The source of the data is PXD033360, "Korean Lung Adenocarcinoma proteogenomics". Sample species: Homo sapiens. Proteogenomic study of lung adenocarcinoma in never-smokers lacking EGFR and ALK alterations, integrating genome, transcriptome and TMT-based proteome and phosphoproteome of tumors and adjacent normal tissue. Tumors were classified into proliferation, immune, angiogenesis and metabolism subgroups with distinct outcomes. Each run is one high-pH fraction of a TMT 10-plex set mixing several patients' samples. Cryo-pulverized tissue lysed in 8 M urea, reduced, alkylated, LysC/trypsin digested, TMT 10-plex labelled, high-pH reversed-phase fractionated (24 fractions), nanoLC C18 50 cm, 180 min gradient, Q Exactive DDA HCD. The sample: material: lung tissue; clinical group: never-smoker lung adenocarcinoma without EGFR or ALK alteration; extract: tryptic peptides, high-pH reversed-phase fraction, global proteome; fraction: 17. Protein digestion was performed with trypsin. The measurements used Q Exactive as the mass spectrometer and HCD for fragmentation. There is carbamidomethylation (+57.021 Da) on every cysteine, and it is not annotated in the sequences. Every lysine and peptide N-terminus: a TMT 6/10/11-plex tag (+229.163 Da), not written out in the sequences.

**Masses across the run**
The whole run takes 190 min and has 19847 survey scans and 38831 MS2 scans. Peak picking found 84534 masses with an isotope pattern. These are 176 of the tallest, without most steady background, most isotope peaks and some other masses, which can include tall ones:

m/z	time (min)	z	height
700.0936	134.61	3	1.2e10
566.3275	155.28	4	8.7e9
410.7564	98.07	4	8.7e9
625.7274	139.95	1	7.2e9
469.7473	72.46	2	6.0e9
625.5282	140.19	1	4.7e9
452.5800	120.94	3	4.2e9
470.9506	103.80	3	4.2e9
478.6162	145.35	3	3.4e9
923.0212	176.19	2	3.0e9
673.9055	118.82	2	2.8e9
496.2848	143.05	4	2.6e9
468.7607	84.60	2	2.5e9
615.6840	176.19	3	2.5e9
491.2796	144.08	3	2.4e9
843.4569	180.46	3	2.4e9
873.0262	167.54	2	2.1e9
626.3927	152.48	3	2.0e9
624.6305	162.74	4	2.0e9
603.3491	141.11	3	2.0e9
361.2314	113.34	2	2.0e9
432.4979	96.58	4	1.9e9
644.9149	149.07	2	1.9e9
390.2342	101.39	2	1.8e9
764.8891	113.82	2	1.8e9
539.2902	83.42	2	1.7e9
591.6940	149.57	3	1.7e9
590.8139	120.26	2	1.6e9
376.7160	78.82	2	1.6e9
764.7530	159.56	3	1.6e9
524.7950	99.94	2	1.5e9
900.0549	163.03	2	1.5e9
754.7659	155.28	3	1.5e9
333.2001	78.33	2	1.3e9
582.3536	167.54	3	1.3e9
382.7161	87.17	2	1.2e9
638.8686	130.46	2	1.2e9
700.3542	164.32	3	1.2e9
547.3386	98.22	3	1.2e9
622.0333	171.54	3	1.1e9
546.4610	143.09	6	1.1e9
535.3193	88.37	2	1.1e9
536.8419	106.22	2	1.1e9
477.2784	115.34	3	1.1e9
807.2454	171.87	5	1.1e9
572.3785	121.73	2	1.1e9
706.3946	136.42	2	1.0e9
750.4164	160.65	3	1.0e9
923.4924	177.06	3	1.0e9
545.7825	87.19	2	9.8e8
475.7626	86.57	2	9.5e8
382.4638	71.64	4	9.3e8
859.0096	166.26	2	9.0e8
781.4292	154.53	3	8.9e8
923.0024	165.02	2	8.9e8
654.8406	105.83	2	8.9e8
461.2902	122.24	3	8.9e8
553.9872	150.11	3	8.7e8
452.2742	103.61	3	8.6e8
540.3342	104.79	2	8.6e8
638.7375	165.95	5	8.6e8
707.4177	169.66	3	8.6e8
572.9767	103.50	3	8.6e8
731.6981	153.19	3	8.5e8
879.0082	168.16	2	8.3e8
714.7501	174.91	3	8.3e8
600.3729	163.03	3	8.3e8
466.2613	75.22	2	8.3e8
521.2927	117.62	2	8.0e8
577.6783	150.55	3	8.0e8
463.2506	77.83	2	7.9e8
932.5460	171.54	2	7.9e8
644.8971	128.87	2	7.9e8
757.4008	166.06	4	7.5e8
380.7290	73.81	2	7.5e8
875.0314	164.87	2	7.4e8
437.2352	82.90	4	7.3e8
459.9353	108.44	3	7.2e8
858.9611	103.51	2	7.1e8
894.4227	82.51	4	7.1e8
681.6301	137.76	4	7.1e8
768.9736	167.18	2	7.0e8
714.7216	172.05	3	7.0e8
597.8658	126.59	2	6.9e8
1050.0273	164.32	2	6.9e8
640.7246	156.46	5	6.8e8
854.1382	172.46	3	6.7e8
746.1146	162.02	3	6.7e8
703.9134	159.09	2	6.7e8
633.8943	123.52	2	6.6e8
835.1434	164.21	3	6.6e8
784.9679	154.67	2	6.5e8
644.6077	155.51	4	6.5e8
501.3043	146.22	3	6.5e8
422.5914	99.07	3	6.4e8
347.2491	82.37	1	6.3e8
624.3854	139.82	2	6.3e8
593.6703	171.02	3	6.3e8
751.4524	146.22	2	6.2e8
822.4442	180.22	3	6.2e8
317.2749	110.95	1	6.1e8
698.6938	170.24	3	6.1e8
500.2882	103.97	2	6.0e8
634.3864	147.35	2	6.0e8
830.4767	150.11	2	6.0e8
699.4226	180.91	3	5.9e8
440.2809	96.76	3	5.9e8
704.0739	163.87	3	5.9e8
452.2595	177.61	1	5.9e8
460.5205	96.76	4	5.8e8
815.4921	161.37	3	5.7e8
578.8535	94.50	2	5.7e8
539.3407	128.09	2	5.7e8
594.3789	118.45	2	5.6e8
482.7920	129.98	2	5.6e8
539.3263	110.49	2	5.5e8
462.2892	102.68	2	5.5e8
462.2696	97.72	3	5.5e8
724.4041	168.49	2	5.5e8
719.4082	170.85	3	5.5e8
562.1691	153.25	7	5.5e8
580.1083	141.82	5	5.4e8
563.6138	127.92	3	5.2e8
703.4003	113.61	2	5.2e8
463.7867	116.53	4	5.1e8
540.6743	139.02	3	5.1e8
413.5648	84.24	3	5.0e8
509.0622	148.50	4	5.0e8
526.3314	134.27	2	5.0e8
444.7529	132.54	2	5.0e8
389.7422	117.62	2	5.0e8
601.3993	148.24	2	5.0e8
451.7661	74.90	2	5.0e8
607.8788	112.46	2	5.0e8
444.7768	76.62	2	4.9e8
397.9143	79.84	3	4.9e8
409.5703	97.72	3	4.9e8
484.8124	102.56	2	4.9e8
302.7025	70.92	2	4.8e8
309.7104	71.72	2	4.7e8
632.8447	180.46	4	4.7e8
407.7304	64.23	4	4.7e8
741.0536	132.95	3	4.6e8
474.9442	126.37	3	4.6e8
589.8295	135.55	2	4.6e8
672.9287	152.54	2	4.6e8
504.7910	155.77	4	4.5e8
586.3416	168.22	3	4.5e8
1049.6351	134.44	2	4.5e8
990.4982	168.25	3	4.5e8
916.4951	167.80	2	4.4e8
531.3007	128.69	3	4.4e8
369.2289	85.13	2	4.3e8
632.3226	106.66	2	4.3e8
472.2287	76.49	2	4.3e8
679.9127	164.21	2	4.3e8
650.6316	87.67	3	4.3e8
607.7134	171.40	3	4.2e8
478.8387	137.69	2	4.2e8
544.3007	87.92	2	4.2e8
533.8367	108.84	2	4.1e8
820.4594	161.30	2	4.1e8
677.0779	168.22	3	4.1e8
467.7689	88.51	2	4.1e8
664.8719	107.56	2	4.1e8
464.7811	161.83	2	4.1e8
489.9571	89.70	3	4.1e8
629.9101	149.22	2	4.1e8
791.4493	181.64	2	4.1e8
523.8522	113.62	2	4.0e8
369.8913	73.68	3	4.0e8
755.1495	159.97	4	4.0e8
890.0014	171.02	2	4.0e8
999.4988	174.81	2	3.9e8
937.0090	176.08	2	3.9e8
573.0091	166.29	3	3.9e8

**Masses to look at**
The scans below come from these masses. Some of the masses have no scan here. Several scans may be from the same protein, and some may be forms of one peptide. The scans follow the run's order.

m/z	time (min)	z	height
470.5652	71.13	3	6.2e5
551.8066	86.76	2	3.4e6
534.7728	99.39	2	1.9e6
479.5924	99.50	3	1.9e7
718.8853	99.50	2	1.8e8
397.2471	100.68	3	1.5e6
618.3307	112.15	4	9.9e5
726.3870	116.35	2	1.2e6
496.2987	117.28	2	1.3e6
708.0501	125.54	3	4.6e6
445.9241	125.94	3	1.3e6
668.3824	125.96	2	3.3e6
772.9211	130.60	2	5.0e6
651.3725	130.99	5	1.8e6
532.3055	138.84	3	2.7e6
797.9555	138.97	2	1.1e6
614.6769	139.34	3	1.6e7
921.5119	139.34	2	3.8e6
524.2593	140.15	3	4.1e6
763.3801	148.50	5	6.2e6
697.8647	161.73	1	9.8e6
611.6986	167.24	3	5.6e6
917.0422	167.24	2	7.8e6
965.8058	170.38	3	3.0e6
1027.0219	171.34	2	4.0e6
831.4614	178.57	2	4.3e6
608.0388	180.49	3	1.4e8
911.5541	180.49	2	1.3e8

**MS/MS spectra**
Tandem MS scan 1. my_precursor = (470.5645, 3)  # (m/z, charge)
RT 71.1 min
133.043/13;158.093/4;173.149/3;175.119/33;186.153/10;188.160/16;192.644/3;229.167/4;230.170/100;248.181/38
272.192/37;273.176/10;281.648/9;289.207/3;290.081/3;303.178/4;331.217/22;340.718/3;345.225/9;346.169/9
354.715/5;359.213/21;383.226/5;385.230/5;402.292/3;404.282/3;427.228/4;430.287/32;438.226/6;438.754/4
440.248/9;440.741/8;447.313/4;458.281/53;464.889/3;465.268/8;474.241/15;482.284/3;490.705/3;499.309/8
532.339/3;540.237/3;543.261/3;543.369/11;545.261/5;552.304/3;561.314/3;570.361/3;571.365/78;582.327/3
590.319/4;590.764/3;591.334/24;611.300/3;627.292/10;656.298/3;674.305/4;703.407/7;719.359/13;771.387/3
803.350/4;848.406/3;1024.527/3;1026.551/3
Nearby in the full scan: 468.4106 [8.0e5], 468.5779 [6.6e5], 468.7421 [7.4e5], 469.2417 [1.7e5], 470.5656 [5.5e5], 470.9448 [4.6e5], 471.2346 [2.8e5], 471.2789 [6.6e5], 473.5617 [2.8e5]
Labelled peaks: y1 (175.119), y4 2+ (281.648), y5 2+ (346.169), y7 2+ (490.705), y8 2+ (540.237), b1 (331.217), b2 (430.287), b3 (590.319), b4 (719.359), b5 (848.406), y1-NH3 (158.093), y3-NH3 (385.230), y4-NH3 (545.261), y5-NH3 (674.305), y6-NH3 (803.350), a2 (402.292), parent-NH3 3+ (464.889), immonium C(cam) (133.043), intact tag (230.170)
Best hit: TVCEECARR
Confidence: 99%
Next best: -
Source protein: E3 ubiquitin-protein ligase MIB2 (MIB2, Q96AX9)

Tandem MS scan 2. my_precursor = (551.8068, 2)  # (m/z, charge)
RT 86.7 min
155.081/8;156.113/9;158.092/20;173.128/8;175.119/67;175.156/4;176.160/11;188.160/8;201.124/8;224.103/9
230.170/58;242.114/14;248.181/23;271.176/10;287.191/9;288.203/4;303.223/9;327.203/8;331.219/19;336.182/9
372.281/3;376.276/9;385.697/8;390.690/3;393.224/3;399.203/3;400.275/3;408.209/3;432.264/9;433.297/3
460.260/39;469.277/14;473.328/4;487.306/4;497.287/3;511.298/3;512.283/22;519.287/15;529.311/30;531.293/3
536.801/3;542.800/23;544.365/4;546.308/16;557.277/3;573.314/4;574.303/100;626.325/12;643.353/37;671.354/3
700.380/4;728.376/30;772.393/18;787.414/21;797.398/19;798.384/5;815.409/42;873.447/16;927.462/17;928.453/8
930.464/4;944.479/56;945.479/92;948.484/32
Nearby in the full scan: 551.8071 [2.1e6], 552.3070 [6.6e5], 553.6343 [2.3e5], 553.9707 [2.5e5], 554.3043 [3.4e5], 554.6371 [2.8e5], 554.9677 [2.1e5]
Labelled peaks: y1 (175.119), y2 (288.203), y5 (529.311), y6 (643.353), y7 (772.393), b1 (331.219), b2 (460.260), b3 (574.303), b4 (671.354), b5 (728.376), b6 (815.409), y1-NH3 (158.092), y2-NH3 (271.176), y5-H2O (511.298), y5-NH3 (512.283), y6-NH3 (626.325), b3-NH3 (557.277), b6-H2O (797.398), b6-NH3 (798.384), a1 (303.223), a3 (546.308), a5 (700.380), a6 (787.414), parent-H2O 2+ (542.800), int. PG (155.081), int. SI-CO (173.128), int. SI (201.124), int. PGS-H2O (224.103), int. PGS (242.114), intact tag (230.170)
Best hit: TENPGSIR
Confidence: 99%
Next best: -
Source protein: Tuftelin (TUFT1, Q9NNX1)

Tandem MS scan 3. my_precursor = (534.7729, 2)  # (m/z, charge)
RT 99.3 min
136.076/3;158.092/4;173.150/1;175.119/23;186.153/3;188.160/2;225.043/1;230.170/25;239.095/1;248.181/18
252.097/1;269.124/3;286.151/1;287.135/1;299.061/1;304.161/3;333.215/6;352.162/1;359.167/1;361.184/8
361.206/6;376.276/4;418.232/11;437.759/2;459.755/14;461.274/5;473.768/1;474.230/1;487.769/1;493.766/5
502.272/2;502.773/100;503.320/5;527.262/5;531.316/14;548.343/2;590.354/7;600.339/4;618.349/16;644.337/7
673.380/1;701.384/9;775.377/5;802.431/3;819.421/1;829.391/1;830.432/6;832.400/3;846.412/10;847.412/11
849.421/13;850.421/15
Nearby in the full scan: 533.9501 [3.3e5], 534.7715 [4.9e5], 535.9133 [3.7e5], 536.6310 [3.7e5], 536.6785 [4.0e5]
Labelled peaks: y1 (175.119), y2 (304.161), b1 (361.206), b2 (418.232), b3 (531.316), b4 (618.349), y1-NH3 (158.092), y2-H2O (286.151), y2-NH3 (287.135), y4-CH4SO (474.230), y6-CH4SO (644.337), b4-H2O (600.339), b5-CH4SO (701.384), b6-CH4SO (830.432), a1 (333.215), a3 (503.320), a4 (590.354), parent-CH4SO 2+ (502.773), intact tag (230.170)
Best hit: MGLSM(ox)ER
Confidence: 99%
Next best: -
Source protein: Heterogeneous nuclear ribonucleoprotein M (HNRNPM, P52272)

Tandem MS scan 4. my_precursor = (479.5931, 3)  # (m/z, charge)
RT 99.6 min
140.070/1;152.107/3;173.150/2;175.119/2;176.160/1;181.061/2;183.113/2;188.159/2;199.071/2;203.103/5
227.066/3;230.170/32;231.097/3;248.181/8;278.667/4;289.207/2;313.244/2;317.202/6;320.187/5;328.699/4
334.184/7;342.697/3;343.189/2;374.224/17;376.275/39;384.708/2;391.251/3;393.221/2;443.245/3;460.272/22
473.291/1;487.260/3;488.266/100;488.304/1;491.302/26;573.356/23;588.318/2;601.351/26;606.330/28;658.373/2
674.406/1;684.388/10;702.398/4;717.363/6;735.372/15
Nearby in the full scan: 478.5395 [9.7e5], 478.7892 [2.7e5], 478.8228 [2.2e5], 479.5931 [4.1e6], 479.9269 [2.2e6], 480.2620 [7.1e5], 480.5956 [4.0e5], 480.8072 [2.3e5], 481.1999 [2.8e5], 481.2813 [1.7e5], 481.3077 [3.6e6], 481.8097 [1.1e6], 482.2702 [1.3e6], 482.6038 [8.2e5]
Labelled peaks: y1 (376.275), y2 (491.302), y3 (606.330), y4 (735.372), b1 (317.202), b2 (374.224), b3 (488.266), b4 (601.351), b5 (702.398), y2-H2O (473.291), y3-H2O (588.318), y4-H2O (717.363), b5-H2O (684.388), a1 (289.207), a3 (460.272), a4 (573.356), a5 (674.406), int. TE-CO (203.103), int. TE (231.097), intact tag (230.170)
Best hit: SGNLTEDDK
Confidence: 99%
Next best: -
Source protein: Plastin-3 (PLS3, P13797)

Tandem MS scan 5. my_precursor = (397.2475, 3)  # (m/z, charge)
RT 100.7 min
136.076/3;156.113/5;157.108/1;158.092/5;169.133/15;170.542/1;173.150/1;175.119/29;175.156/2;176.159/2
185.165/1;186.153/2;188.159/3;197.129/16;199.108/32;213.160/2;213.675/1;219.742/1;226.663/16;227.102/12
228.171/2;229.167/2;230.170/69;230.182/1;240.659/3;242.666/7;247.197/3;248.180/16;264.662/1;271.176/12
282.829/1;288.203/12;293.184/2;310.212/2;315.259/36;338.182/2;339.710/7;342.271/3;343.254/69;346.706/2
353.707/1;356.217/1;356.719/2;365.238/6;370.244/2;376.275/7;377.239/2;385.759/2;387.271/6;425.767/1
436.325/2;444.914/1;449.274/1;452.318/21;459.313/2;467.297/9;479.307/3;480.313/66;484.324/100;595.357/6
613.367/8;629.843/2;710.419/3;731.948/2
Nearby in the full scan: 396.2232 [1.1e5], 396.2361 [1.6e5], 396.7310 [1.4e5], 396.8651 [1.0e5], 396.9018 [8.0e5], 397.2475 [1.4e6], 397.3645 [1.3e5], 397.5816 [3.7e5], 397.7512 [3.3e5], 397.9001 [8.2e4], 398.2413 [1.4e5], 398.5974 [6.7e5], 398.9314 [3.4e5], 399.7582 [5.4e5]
Labelled peaks: y1 (175.119), y2 (288.203), y3 (387.271), y4 (484.324), y4 2+ (242.666), y5 (613.367), y6 (710.419), b1 (343.254), b2 (480.313), b2 2+ (240.659), b4 2+ (353.707), y1-H2O (157.108), y1-NH3 (158.092), y2-NH3 (271.176), y3-NH3 (370.244), y4-NH3 (467.297), y5-H2O (595.357), y6-H2O 2+ (346.706), a1 (315.259), a2 (452.318), int. PV-CO (169.133), int. VI-CO (185.165), int. PV (197.129), int. PE-CO (199.108), int. VI (213.160), int. PE (227.102), int. PVI (310.212), intact tag (230.170)
Best hit: IHPEPVIR
Confidence: 99%
Next best: -
Source protein: Myotubularin-related protein 5 (SBF1, O95248)

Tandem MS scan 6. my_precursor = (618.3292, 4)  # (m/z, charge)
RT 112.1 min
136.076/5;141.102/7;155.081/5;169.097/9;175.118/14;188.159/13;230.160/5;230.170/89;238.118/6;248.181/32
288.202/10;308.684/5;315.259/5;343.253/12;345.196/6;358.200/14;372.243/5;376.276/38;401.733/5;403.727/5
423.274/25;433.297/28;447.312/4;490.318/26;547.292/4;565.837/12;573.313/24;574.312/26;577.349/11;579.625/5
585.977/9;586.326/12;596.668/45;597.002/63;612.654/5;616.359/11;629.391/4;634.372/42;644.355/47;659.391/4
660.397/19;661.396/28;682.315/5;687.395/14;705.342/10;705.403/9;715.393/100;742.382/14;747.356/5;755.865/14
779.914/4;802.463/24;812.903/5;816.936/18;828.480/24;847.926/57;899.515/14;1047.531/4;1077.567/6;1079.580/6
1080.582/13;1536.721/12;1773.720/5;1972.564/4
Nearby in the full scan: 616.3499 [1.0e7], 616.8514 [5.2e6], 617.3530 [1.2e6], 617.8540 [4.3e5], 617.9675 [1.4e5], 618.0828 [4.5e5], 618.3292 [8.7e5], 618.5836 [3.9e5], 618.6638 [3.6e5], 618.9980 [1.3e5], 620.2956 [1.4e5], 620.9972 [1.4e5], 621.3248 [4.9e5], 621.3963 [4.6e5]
Labelled peaks: -
Best hit: no confident match

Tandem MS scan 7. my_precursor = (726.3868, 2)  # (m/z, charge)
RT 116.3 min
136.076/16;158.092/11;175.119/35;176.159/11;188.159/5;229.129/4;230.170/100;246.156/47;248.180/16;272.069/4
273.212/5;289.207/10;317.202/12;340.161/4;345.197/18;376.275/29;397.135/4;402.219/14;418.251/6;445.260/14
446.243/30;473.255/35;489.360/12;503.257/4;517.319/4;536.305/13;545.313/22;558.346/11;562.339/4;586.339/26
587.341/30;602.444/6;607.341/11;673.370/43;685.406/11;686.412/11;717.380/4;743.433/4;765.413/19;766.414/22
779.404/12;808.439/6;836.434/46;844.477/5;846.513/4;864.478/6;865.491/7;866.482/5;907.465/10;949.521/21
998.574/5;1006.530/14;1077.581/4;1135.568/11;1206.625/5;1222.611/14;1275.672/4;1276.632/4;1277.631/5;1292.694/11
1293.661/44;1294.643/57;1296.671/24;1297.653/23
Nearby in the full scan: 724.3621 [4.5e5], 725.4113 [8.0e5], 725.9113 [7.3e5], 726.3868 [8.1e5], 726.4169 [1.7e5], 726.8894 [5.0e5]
Labelled peaks: y1 (175.119), y2 (246.156), y4 (503.257), y6 (779.404), y7 (907.465), y8 (1006.530), y9 (1135.568), b1 (317.202), b2 (446.243), b3 (545.313), b4 (673.370), b5 (836.434), b6 (949.521), b7 (1077.581), b8 (1206.625), y1-NH3 (158.092), y2-NH3 (229.129), a1 (289.207), a2 (418.251), a3 (517.319), a5 (808.439), parent-H2O 2+ (717.380), immonium Y (136.076), intact tag (230.170)
Best hit: SEVQYIQEAR
Confidence: 99%
Next best: -
Source protein: Tuftelin (TUFT1, Q9NNX1)

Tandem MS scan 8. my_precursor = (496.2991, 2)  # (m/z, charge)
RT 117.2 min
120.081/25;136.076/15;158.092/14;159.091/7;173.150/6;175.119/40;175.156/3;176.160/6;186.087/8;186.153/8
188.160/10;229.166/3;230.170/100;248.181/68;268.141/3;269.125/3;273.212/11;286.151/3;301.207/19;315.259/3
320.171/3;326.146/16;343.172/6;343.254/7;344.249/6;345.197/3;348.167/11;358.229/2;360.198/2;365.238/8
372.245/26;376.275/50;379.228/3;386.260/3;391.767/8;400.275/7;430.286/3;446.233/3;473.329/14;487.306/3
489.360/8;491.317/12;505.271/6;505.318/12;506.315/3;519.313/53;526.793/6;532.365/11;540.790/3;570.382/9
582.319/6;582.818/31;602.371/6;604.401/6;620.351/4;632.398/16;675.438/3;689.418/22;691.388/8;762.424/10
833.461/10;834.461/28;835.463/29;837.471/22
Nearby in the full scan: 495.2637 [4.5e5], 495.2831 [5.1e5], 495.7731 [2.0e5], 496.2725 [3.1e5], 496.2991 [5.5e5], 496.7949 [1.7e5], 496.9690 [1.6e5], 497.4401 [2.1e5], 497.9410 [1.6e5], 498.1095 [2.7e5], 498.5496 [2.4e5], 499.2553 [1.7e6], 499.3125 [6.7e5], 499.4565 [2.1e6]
Labelled peaks: y1 (175.119), y3 (360.198), y5 (620.351), y6 (691.388), b1 (301.207), b2 (372.245), b3 (519.313), b4 (632.398), b5 (689.418), y1-NH3 (158.092), y2-NH3 (286.151), y3-NH3 (343.172), a1 (273.212), a2 (344.249), a3 (491.317), a4 (604.401), immonium F (120.081), intact tag (230.170)
Best hit: AAFLGQR
Confidence: 99%
Next best: -
Source protein: Myotubularin-related protein 5 (SBF1, O95248)

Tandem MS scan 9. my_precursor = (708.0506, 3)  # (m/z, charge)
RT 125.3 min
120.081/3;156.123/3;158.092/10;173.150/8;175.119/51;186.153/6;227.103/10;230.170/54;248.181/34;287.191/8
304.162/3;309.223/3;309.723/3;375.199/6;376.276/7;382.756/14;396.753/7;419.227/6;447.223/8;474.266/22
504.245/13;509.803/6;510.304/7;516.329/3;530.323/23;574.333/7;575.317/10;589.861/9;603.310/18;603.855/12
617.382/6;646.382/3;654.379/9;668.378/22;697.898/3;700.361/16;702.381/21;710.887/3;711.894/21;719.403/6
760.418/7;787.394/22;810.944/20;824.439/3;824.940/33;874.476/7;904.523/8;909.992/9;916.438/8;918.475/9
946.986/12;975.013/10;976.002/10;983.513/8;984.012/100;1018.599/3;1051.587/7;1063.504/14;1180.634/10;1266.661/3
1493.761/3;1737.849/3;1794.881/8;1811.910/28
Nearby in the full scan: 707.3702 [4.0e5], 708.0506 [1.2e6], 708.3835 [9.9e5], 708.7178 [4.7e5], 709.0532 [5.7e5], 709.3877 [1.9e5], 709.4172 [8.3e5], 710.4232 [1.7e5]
Labelled peaks: y1 (175.119), y2 (304.162), y3 (375.199), y4 (474.266), y6 (700.361), y7 (787.394), y8 (916.438), y9 (1063.504), y10 2+ (710.887), y14 2+ (918.475), b1 (287.191), b2 (447.223), b3 (504.245), b4 (603.310), b5 (702.381), b6 2+ (530.323), b7 2+ (603.855), b8 2+ (668.378), b9 2+ (711.894), b10 2+ (760.418), b11 2+ (824.940), b12 2+ (874.476), b13 2+ (909.992), y1-NH3 (158.092), a2 (419.227), a4 (575.317), int. PE (227.103), immonium F (120.081), intact tag (230.170)
Best hit: GCGVVKFESPEVAER
Confidence: 99%
Next best: -
Source protein: Heterogeneous nuclear ribonucleoprotein M (HNRNPM, P52272)

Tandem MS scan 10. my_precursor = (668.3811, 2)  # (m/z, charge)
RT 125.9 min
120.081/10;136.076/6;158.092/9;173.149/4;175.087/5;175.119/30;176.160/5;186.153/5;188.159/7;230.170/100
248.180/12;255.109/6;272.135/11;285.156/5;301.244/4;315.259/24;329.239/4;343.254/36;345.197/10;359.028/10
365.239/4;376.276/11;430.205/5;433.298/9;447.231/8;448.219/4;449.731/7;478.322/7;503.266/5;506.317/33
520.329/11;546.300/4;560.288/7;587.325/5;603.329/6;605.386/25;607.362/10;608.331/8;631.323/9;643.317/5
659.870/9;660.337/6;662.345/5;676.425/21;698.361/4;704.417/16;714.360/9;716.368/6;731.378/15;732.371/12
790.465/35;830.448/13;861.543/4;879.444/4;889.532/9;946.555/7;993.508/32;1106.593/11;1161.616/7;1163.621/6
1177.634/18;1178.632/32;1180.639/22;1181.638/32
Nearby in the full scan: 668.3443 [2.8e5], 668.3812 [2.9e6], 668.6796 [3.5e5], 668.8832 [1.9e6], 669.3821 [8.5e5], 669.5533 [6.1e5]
Labelled peaks: y1 (175.119), y4 (447.231), y5 (546.300), y6 (660.337), y7 (731.378), y8 (830.448), y9 (993.508), b1 (343.254), b2 (506.317), b3 (605.386), b4 (676.425), b5 (790.465), b6 (889.532), b7 (946.555), y1-NH3 (158.092), y2-NH3 (272.135), y4-NH3 (430.205), y6-NH3 (643.317), a1 (315.259), a2 (478.322), a6 (861.543), parent-NH3 2+ (659.870), int. VAN (285.156), int. YVAN (448.219), immonium Y (136.076), intact tag (230.170)
Best hit: LYVANVGTNR
Confidence: 99%
Next best: -
Source protein: TGF-beta-activated kinase 1 and MAP3K7-binding protein 1 (TAB1, Q15750)

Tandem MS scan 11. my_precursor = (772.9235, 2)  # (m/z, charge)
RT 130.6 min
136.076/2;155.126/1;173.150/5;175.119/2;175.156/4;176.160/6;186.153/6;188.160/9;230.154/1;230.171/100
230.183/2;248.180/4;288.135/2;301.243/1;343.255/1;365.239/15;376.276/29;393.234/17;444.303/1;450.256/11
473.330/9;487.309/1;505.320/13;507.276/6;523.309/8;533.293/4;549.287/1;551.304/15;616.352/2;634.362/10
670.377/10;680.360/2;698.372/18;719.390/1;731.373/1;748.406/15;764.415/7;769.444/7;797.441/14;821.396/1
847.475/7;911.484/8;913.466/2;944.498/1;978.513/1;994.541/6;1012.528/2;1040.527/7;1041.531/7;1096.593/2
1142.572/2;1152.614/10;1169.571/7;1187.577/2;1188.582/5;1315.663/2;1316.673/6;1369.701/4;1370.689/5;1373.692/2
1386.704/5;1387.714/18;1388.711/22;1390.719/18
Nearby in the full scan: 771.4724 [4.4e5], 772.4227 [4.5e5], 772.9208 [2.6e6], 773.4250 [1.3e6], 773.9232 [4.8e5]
Labelled peaks: y1 (376.276), y2 (505.320), y3 (634.362), y4 (748.406), y5 (847.475), y6 (994.541), y8 (1152.614), b1 (393.234), b2 (450.256), b3 (551.304), b4 (698.372), b5 (797.441), b6 (911.484), b7 (1040.527), b8 (1169.571), y2-H2O (487.309), y3-H2O (616.352), y4-NH3 (731.373), b3-H2O (533.293), b4-H2O (680.360), a1 (365.239), a3 (523.309), a4 (670.377), a5 (769.444), a7 (1012.528), parent-NH3 2+ (764.415), immonium Y (136.076), intact tag (230.171), b7 M+1 (1041.531)
Best hit: YGTFVNEEK
Confidence: 99%
Next best: -
Source protein: Nibrin (NBN, O60934)

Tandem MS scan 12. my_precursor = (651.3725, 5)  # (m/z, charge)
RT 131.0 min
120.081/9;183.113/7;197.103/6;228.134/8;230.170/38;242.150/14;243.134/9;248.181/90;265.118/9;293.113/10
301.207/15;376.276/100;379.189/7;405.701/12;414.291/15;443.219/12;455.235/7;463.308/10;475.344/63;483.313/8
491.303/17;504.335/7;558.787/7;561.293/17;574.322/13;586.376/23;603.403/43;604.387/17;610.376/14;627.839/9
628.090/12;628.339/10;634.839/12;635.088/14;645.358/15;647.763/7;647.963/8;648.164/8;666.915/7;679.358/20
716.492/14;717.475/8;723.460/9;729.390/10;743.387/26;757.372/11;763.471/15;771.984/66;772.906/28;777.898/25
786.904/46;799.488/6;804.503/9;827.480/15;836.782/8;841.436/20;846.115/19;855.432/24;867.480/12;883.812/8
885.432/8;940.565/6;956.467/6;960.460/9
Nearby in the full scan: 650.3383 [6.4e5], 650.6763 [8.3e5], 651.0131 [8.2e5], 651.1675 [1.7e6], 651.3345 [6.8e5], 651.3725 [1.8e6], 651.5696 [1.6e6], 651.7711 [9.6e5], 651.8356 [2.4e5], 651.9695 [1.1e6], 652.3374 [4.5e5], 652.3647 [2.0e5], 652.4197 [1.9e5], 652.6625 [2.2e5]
Labelled peaks: -
Best hit: unidentified

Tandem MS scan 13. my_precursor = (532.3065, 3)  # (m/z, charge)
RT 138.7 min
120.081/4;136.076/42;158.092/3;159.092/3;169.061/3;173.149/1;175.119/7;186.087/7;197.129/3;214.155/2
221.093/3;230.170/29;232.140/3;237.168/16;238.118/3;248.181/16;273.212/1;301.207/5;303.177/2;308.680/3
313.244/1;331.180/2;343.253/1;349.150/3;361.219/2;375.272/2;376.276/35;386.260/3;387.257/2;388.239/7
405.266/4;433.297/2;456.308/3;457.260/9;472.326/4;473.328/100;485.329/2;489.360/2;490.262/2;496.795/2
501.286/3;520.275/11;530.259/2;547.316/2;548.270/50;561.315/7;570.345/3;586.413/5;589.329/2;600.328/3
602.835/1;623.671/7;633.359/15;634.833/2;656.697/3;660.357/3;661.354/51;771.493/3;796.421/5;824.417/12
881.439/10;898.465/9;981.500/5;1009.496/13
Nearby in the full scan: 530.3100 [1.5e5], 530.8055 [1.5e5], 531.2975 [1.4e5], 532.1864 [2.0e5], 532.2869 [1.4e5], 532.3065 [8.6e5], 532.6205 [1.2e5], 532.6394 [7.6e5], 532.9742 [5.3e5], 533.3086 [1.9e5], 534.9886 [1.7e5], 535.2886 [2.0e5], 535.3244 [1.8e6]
Labelled peaks: y1 (376.276), y2 (473.328), y2 2+ (237.168), y3 (586.413), y5 (771.493), b1 (301.207), b2 (388.239), b3 (548.270), b4 (661.354), b5 (824.417), b6 (881.439), b7 (1009.496), b3-H2O (530.259), a1 (273.212), a3 (520.275), a4 (633.359), a5 (796.421), a7 (981.500), int. GQ-CO (158.092), int. GQ (186.087), int. YG (221.093), int. YGQ (349.150), immonium Y (136.076), intact tag (230.170)
Best hit: ASCLYGQLPK
Confidence: 99%
Next best: -
Source protein: Glutathione S-transferase P (GSTP1, P09211)

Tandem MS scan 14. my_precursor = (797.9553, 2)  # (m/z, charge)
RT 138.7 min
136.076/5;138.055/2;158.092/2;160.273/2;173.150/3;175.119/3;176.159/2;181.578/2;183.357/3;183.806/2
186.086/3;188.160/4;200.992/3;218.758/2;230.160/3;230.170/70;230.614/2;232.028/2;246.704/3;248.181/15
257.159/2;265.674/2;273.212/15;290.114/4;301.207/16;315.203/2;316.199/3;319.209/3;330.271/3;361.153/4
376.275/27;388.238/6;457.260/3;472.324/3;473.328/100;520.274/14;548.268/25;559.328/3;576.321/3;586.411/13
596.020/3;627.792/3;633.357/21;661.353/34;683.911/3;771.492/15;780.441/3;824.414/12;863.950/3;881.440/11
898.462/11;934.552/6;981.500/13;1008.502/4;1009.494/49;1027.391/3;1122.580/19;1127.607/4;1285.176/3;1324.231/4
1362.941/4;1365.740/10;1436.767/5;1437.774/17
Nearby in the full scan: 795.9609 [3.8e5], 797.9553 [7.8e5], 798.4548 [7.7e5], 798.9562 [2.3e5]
Same neutral mass as scan 13, in a different charge state and at about the same time. The peaks in common include scan 13's b4, b5, b6, b7, y1, y2, y3 and y5.
Labelled peaks: y1 (376.275), y2 (473.328), y3 (586.411), y5 (771.492), y6 (934.552), b1 (301.207), b2 (388.238), b3 (548.268), b4 (661.353), b5 (824.414), b6 (881.440), b7 (1009.494), b8 (1122.580), a1 (273.212), a3 (520.274), a4 (633.357), a7 (981.500), int. GQ-CO (158.092), int. GQ (186.086), int. SCL (361.153), immonium Y (136.076), intact tag (230.170)
Best hit: ASCLYGQLPK
Confidence: 99%
Next best: -
Source protein: Glutathione S-transferase P (GSTP1, P09211)

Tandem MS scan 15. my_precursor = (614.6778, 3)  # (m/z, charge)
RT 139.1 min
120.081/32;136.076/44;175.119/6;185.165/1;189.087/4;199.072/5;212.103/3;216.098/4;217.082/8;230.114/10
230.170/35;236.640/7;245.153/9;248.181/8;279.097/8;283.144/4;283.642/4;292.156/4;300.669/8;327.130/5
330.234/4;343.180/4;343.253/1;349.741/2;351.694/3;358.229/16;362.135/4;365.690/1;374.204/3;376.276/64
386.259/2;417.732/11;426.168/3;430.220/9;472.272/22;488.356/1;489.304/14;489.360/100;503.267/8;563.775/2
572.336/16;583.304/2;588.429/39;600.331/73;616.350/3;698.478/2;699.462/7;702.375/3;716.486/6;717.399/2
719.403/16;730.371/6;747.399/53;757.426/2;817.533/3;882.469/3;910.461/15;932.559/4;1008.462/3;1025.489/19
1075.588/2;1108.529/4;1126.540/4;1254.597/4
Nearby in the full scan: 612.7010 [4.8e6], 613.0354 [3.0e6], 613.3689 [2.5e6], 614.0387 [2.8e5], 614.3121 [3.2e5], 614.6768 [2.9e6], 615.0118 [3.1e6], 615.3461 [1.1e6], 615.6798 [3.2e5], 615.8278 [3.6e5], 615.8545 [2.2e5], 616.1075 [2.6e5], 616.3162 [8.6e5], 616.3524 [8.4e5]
Labelled peaks: y1 (376.276), y2 (489.360), y3 (588.429), y4 (716.486), y5 (817.533), y6 (932.559), b1 (358.229), b2 (472.272), b3 (600.331), b4 (747.399), b5 (910.461), b6 (1025.489), b7 (1126.540), b8 (1254.597), y4-H2O (698.478), y4-NH3 (699.462), b3-NH3 (583.304), b4-NH3 (730.371), b6-NH3 (1008.462), b7-H2O (1108.529), a1 (330.234), a3 (572.336), a4 (719.403), a5 (882.469), int. DT-CO (189.087), int. DT-H2O (199.072), int. TQ-H2O (212.103), int. DT (217.082), int. TQ (230.114), int. YD (279.097), int. FYD (426.168), immonium F (120.081), immonium Y (136.076), intact tag (230.170)
Best hit: QNQFYDTQVIK
Confidence: 99%
Next best: -
Source protein: Heterogeneous nuclear ribonucleoprotein U-like protein 1 (HNRNPUL1, Q9BUJ2)

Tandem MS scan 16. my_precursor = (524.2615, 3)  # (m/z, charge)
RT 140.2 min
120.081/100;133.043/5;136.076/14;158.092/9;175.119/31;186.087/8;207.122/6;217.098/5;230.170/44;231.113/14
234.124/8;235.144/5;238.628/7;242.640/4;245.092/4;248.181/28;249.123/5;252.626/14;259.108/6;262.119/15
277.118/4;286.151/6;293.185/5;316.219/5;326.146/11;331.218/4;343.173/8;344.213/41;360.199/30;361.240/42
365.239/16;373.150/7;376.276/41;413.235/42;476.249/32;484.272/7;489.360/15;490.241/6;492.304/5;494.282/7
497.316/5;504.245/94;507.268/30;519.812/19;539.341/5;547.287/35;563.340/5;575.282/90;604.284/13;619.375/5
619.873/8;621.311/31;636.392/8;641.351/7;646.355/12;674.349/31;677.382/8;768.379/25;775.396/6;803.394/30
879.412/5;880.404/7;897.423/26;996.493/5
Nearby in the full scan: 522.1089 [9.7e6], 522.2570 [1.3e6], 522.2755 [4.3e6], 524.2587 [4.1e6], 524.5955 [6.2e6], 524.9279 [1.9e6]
Labelled peaks: y1 (175.119), y3 (360.199), y4 (507.268), y5 (621.311), y6 (768.379), y7 (897.423), y8 (996.493), b1 (344.213), b2 (504.245), b3 (575.282), b4 (674.349), b5 (803.394), y1-NH3 (158.092), y2-NH3 (286.151), y3-NH3 (343.173), y4-NH3 (490.241), y5-NH3 (604.284), y7-H2O (879.412), y7-NH3 (880.404), a1 (316.219), a2 (476.249), a3 (547.287), a4 (646.355), a5 (775.396), int. GQ (186.087), int. FN-CO (234.124), int. EF-CO (249.123), int. EF-H2O (259.108), int. FN (262.119), int. EF (277.118), immonium F (120.081), immonium C(cam) (133.043), intact tag (230.170)
Best hit: NCAVEFNFGQR
Confidence: 99%
Next best: -
Source protein: Heterogeneous nuclear ribonucleoprotein U-like protein 1 (HNRNPUL1, Q9BUJ2)

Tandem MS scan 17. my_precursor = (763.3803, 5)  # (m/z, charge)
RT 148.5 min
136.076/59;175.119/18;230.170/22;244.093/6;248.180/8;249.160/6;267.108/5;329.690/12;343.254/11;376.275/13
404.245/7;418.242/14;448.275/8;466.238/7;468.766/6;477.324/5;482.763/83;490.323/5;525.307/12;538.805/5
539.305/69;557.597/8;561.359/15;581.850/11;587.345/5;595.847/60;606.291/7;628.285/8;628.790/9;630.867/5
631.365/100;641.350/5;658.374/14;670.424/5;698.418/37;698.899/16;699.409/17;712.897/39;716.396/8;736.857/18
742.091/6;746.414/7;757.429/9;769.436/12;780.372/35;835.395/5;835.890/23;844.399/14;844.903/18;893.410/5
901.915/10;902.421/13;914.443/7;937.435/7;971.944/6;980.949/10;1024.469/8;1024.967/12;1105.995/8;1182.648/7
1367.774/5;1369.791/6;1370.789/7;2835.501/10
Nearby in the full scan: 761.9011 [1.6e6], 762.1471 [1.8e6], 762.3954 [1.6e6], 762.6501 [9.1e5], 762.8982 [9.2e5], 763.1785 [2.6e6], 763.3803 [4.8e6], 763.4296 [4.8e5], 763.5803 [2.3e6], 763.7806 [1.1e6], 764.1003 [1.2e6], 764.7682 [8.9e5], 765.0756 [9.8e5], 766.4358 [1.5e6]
Labelled peaks: y1 (175.119), y5 (658.374), y5 2+ (329.690), y8 2+ (466.238), b2 (448.275), b3 (561.359), b4 (698.418), b5 2+ (418.242), b6 2+ (482.763), b7 2+ (539.305), b8 2+ (595.847), b9 2+ (631.365), b10 2+ (712.897), b11 2+ (769.436), y5-NH3 (641.350), y8-NH3 (914.443), a4 (670.424), int. DQ (244.093), int. HE (267.108), immonium Y (136.076), intact tag (230.170)
Best hit: AFIHHELLAYLYSSADQSSLM(ox)EESADQAQRR picked at isotope +1
Confidence: 90%
Next best: -
Source protein: Dynamin-2 (DNM2, P50570)

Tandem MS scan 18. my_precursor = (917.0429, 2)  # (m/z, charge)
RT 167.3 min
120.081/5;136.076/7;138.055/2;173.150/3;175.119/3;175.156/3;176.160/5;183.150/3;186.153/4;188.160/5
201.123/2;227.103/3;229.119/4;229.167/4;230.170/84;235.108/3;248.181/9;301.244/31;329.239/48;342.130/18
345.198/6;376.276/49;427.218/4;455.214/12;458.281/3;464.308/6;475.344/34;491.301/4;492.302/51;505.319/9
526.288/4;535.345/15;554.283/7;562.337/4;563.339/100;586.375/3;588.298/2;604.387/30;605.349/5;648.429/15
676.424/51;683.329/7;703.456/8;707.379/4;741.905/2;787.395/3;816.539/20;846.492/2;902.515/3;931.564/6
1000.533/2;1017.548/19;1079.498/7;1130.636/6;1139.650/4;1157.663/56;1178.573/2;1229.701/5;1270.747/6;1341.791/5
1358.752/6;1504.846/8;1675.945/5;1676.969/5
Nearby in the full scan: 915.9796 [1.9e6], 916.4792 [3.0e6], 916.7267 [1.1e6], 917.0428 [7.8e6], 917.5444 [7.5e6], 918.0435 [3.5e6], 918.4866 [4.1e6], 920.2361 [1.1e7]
Labelled peaks: y1 (376.276), y2 (475.344), y3 (604.387), y4 (703.456), y5 (816.539), y6 (931.564), y8 (1157.663), y9 (1270.747), y10 (1341.791), y11 (1504.846), b1 (329.239), b2 (492.302), b3 (563.339), b4 (676.424), b6 (902.515), b7 (1017.548), b8 (1130.636), b9 (1229.701), b10 (1358.752), y3-H2O (586.375), y8-H2O (1139.650), a1 (301.244), a2 (464.308), a3 (535.345), a4 (648.429), int. DL-CO (201.123), int. PE (227.103), int. DL (229.119), int. YA (235.108), int. PED (342.130), int. LPED (455.214), int. PEDLV (554.283), int. PEDLVE (683.329), immonium Y (136.076), intact tag (230.170)
Best hit: VYALPEDLVEVK
Confidence: 99%
Next best: -
Source protein: Plastin-3 (PLS3, P13797)

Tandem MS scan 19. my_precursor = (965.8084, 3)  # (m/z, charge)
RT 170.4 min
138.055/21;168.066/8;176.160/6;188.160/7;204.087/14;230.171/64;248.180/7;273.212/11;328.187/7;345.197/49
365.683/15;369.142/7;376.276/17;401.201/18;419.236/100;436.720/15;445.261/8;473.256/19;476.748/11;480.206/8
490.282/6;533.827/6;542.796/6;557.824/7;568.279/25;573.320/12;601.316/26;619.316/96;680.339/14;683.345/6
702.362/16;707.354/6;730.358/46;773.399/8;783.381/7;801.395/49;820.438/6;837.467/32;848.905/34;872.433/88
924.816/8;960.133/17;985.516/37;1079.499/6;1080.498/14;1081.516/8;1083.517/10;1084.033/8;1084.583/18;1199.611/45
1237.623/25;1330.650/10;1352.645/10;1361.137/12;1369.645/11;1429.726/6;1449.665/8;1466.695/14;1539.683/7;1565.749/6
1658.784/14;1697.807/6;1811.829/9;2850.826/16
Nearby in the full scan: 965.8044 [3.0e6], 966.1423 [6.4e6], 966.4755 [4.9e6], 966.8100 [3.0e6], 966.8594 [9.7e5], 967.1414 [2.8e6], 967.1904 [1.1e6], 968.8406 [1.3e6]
Labelled peaks: -
Best hit: unassigned

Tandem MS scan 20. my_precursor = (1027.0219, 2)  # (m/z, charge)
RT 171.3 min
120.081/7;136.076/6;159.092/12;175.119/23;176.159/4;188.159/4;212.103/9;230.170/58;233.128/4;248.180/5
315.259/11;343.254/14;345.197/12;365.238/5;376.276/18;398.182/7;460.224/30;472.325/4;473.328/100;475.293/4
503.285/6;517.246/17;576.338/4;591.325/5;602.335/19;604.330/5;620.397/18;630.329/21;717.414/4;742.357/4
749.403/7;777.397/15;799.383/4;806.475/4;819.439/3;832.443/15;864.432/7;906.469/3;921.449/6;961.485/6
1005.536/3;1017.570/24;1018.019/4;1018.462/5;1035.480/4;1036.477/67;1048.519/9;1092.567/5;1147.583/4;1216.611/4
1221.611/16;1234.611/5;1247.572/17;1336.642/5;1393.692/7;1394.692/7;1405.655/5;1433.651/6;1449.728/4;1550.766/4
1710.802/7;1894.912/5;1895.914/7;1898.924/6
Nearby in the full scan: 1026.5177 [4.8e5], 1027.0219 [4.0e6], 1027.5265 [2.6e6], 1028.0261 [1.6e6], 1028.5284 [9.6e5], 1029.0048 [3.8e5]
Labelled peaks: y1 (175.119), y7 (819.439), y8 (906.469), y9 (1005.536), y10 (1092.567), y11 (1221.611), y12 (1336.642), y13 (1449.728), y14 (1550.766), y15 (1710.802), b1 (343.254), b2 (503.285), b3 (604.330), b4 (717.414), b5 (832.443), b6 (961.485), b7 (1048.519), b8 (1147.583), b9 (1234.611), y4-NH3 (517.246), b9-H2O (1216.611), a1 (315.259), a2 (475.293), a3 (576.338), parent-H2O 2+ (1018.019), intact tag (230.170)
Best hit: LCTLDESVSLATMIDR
Confidence: 90%
Next best: -
Source protein: NIF3-like protein 1 (NIF3L1, Q9GZT8)

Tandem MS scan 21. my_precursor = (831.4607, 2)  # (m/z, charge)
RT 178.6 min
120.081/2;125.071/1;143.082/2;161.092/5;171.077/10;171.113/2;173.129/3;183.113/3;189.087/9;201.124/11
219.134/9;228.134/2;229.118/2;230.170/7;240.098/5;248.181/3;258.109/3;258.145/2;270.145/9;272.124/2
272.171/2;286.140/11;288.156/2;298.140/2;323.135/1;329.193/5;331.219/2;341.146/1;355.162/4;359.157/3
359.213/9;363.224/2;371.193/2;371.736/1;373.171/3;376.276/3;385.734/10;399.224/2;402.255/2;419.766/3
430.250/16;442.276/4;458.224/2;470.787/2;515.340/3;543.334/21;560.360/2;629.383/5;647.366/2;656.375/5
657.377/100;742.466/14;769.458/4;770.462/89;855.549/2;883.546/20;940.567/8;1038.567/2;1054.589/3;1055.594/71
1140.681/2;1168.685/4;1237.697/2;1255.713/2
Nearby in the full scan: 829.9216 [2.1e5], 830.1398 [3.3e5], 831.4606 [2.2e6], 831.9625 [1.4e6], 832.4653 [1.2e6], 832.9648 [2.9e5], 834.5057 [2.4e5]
Labelled peaks: y2 (219.134), b1 (359.213), b2 (430.250), b3 (543.334), b4 (657.377), b5 (770.462), b6 (883.546), b7 (940.567), b8 (1055.594), b9 (1168.685), b10 (1255.713), y2-H2O (201.124), y3-H2O (288.156), b8-NH3 (1038.567), b10-H2O (1237.697), a1 (331.219), a2 (402.255), a3 (515.340), a4 (629.383), a5 (742.466), a6 (855.549), a9 (1140.681), int. ST-CO (161.092), int. ST-H2O (171.077), int. IG (171.113), int. ST (189.087), int. LN (228.134), int. DI (229.118), int. IGD (286.140), int. GDIS (373.171), int. IIGD (399.224), intact tag (230.170)
Best hit: EALNIIGDISTSTV
Confidence: 99%
Next best: -
Source protein: Dynamin-2 (DNM2, P50570)

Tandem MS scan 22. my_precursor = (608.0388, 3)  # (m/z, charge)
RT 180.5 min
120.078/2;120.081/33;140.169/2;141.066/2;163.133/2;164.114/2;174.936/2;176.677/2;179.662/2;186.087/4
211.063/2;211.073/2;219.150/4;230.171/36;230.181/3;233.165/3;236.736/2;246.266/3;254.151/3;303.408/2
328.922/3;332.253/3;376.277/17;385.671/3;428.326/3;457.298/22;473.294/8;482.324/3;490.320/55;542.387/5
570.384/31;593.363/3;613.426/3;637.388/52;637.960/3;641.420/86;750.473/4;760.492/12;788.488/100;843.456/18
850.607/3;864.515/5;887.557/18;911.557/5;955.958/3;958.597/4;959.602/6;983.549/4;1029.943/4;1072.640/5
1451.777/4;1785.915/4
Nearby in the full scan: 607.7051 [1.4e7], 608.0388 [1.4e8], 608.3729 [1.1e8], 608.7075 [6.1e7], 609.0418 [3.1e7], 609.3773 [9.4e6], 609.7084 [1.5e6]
Labelled peaks: y1 (376.277), y2 (490.320), y3 (637.388), y4 (750.473), y5 (864.515), b2 (457.298), b3 (570.384), b4 (641.420), b5 (788.488), b6 (887.557), b7 (958.597), b8 (1072.640), y2-NH3 (473.294), a3 (542.387), a4 (613.426), a5 (760.492), parent 2+ (911.557), int. AN (186.087), immonium F (120.081), intact tag (230.171)
Best hit: LNLAFVANLFNK
Confidence: 99%
Next best: -
Source protein: Plastin-3 (PLS3, P13797)

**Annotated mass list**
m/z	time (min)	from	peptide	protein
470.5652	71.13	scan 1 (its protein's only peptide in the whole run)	TVCEECARR	MIB2 (rests on one peptide)
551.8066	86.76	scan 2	TENPGSIR	TUFT1
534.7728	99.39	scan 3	MGLSM(ox)ER	HNRNPM
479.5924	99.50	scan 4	SGNLTEDDK	PLS3
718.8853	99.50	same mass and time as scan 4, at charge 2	SGNLTEDDK	PLS3
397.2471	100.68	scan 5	IHPEPVIR	SBF1
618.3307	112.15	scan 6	unknown	-
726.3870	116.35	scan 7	SEVQYIQEAR	TUFT1
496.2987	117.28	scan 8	AAFLGQR	SBF1
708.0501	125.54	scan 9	GCGVVKFESPEVAER	HNRNPM
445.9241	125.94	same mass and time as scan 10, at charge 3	LYVANVGTNR	TAB1
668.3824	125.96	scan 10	LYVANVGTNR	TAB1
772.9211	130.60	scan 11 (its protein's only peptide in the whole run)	YGTFVNEEK	NBN (rests on one peptide)
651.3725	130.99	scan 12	unknown	-
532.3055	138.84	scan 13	ASCLYGQLPK	GSTP1
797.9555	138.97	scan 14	ASCLYGQLPK	GSTP1
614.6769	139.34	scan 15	QNQFYDTQVIK	HNRNPUL1
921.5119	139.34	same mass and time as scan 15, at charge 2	QNQFYDTQVIK	HNRNPUL1
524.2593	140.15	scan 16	NCAVEFNFGQR	HNRNPUL1
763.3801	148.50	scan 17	AFIHHELLAYLYSSADQSSLM(ox)EESADQAQRR picked at isotope +1	DNM2
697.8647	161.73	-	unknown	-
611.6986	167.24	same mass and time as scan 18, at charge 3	VYALPEDLVEVK	PLS3
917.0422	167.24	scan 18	VYALPEDLVEVK	PLS3
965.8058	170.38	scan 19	unknown	-
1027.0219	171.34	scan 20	LCTLDESVSLATMIDR	NIF3L1
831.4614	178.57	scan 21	EALNIIGDISTSTV	DNM2
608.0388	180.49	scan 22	LNLAFVANLFNK	PLS3
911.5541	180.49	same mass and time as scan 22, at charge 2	LNLAFVANLFNK	PLS3

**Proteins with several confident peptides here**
- Scans 2 and 7: 2 peptides of Tuftelin (TUFT1, Q9NNX1). These scans cover residues 101-110 and 365-372 of its 390 residues.
- Scans 3 and 9: 2 peptides of Heterogeneous nuclear ribonucleoprotein M (HNRNPM, P52272). These scans cover residues 525-531 and 693-707 of its 730 residues.
- Scans 4, 18 and 22: 3 peptides of Plastin-3 (PLS3, P13797). These scans cover residues 365-376, 574-582 and 600-611 of its 630 residues.
- Scans 5 and 8: 2 peptides of Myotubularin-related protein 5 (SBF1, O95248). These scans cover residues 392-399 and 403-409 of its 1868 residues.
- Scans 15 and 16: 2 peptides of Heterogeneous nuclear ribonucleoprotein U-like protein 1 (HNRNPUL1, Q9BUJ2). These scans cover residues 107-117 and 376-386 of its 856 residues.
- Scans 17 and 21: 2 peptides of Dynamin-2 (DNM2, P50570). These scans cover residues 689-719 and 731-744 of its 870 residues.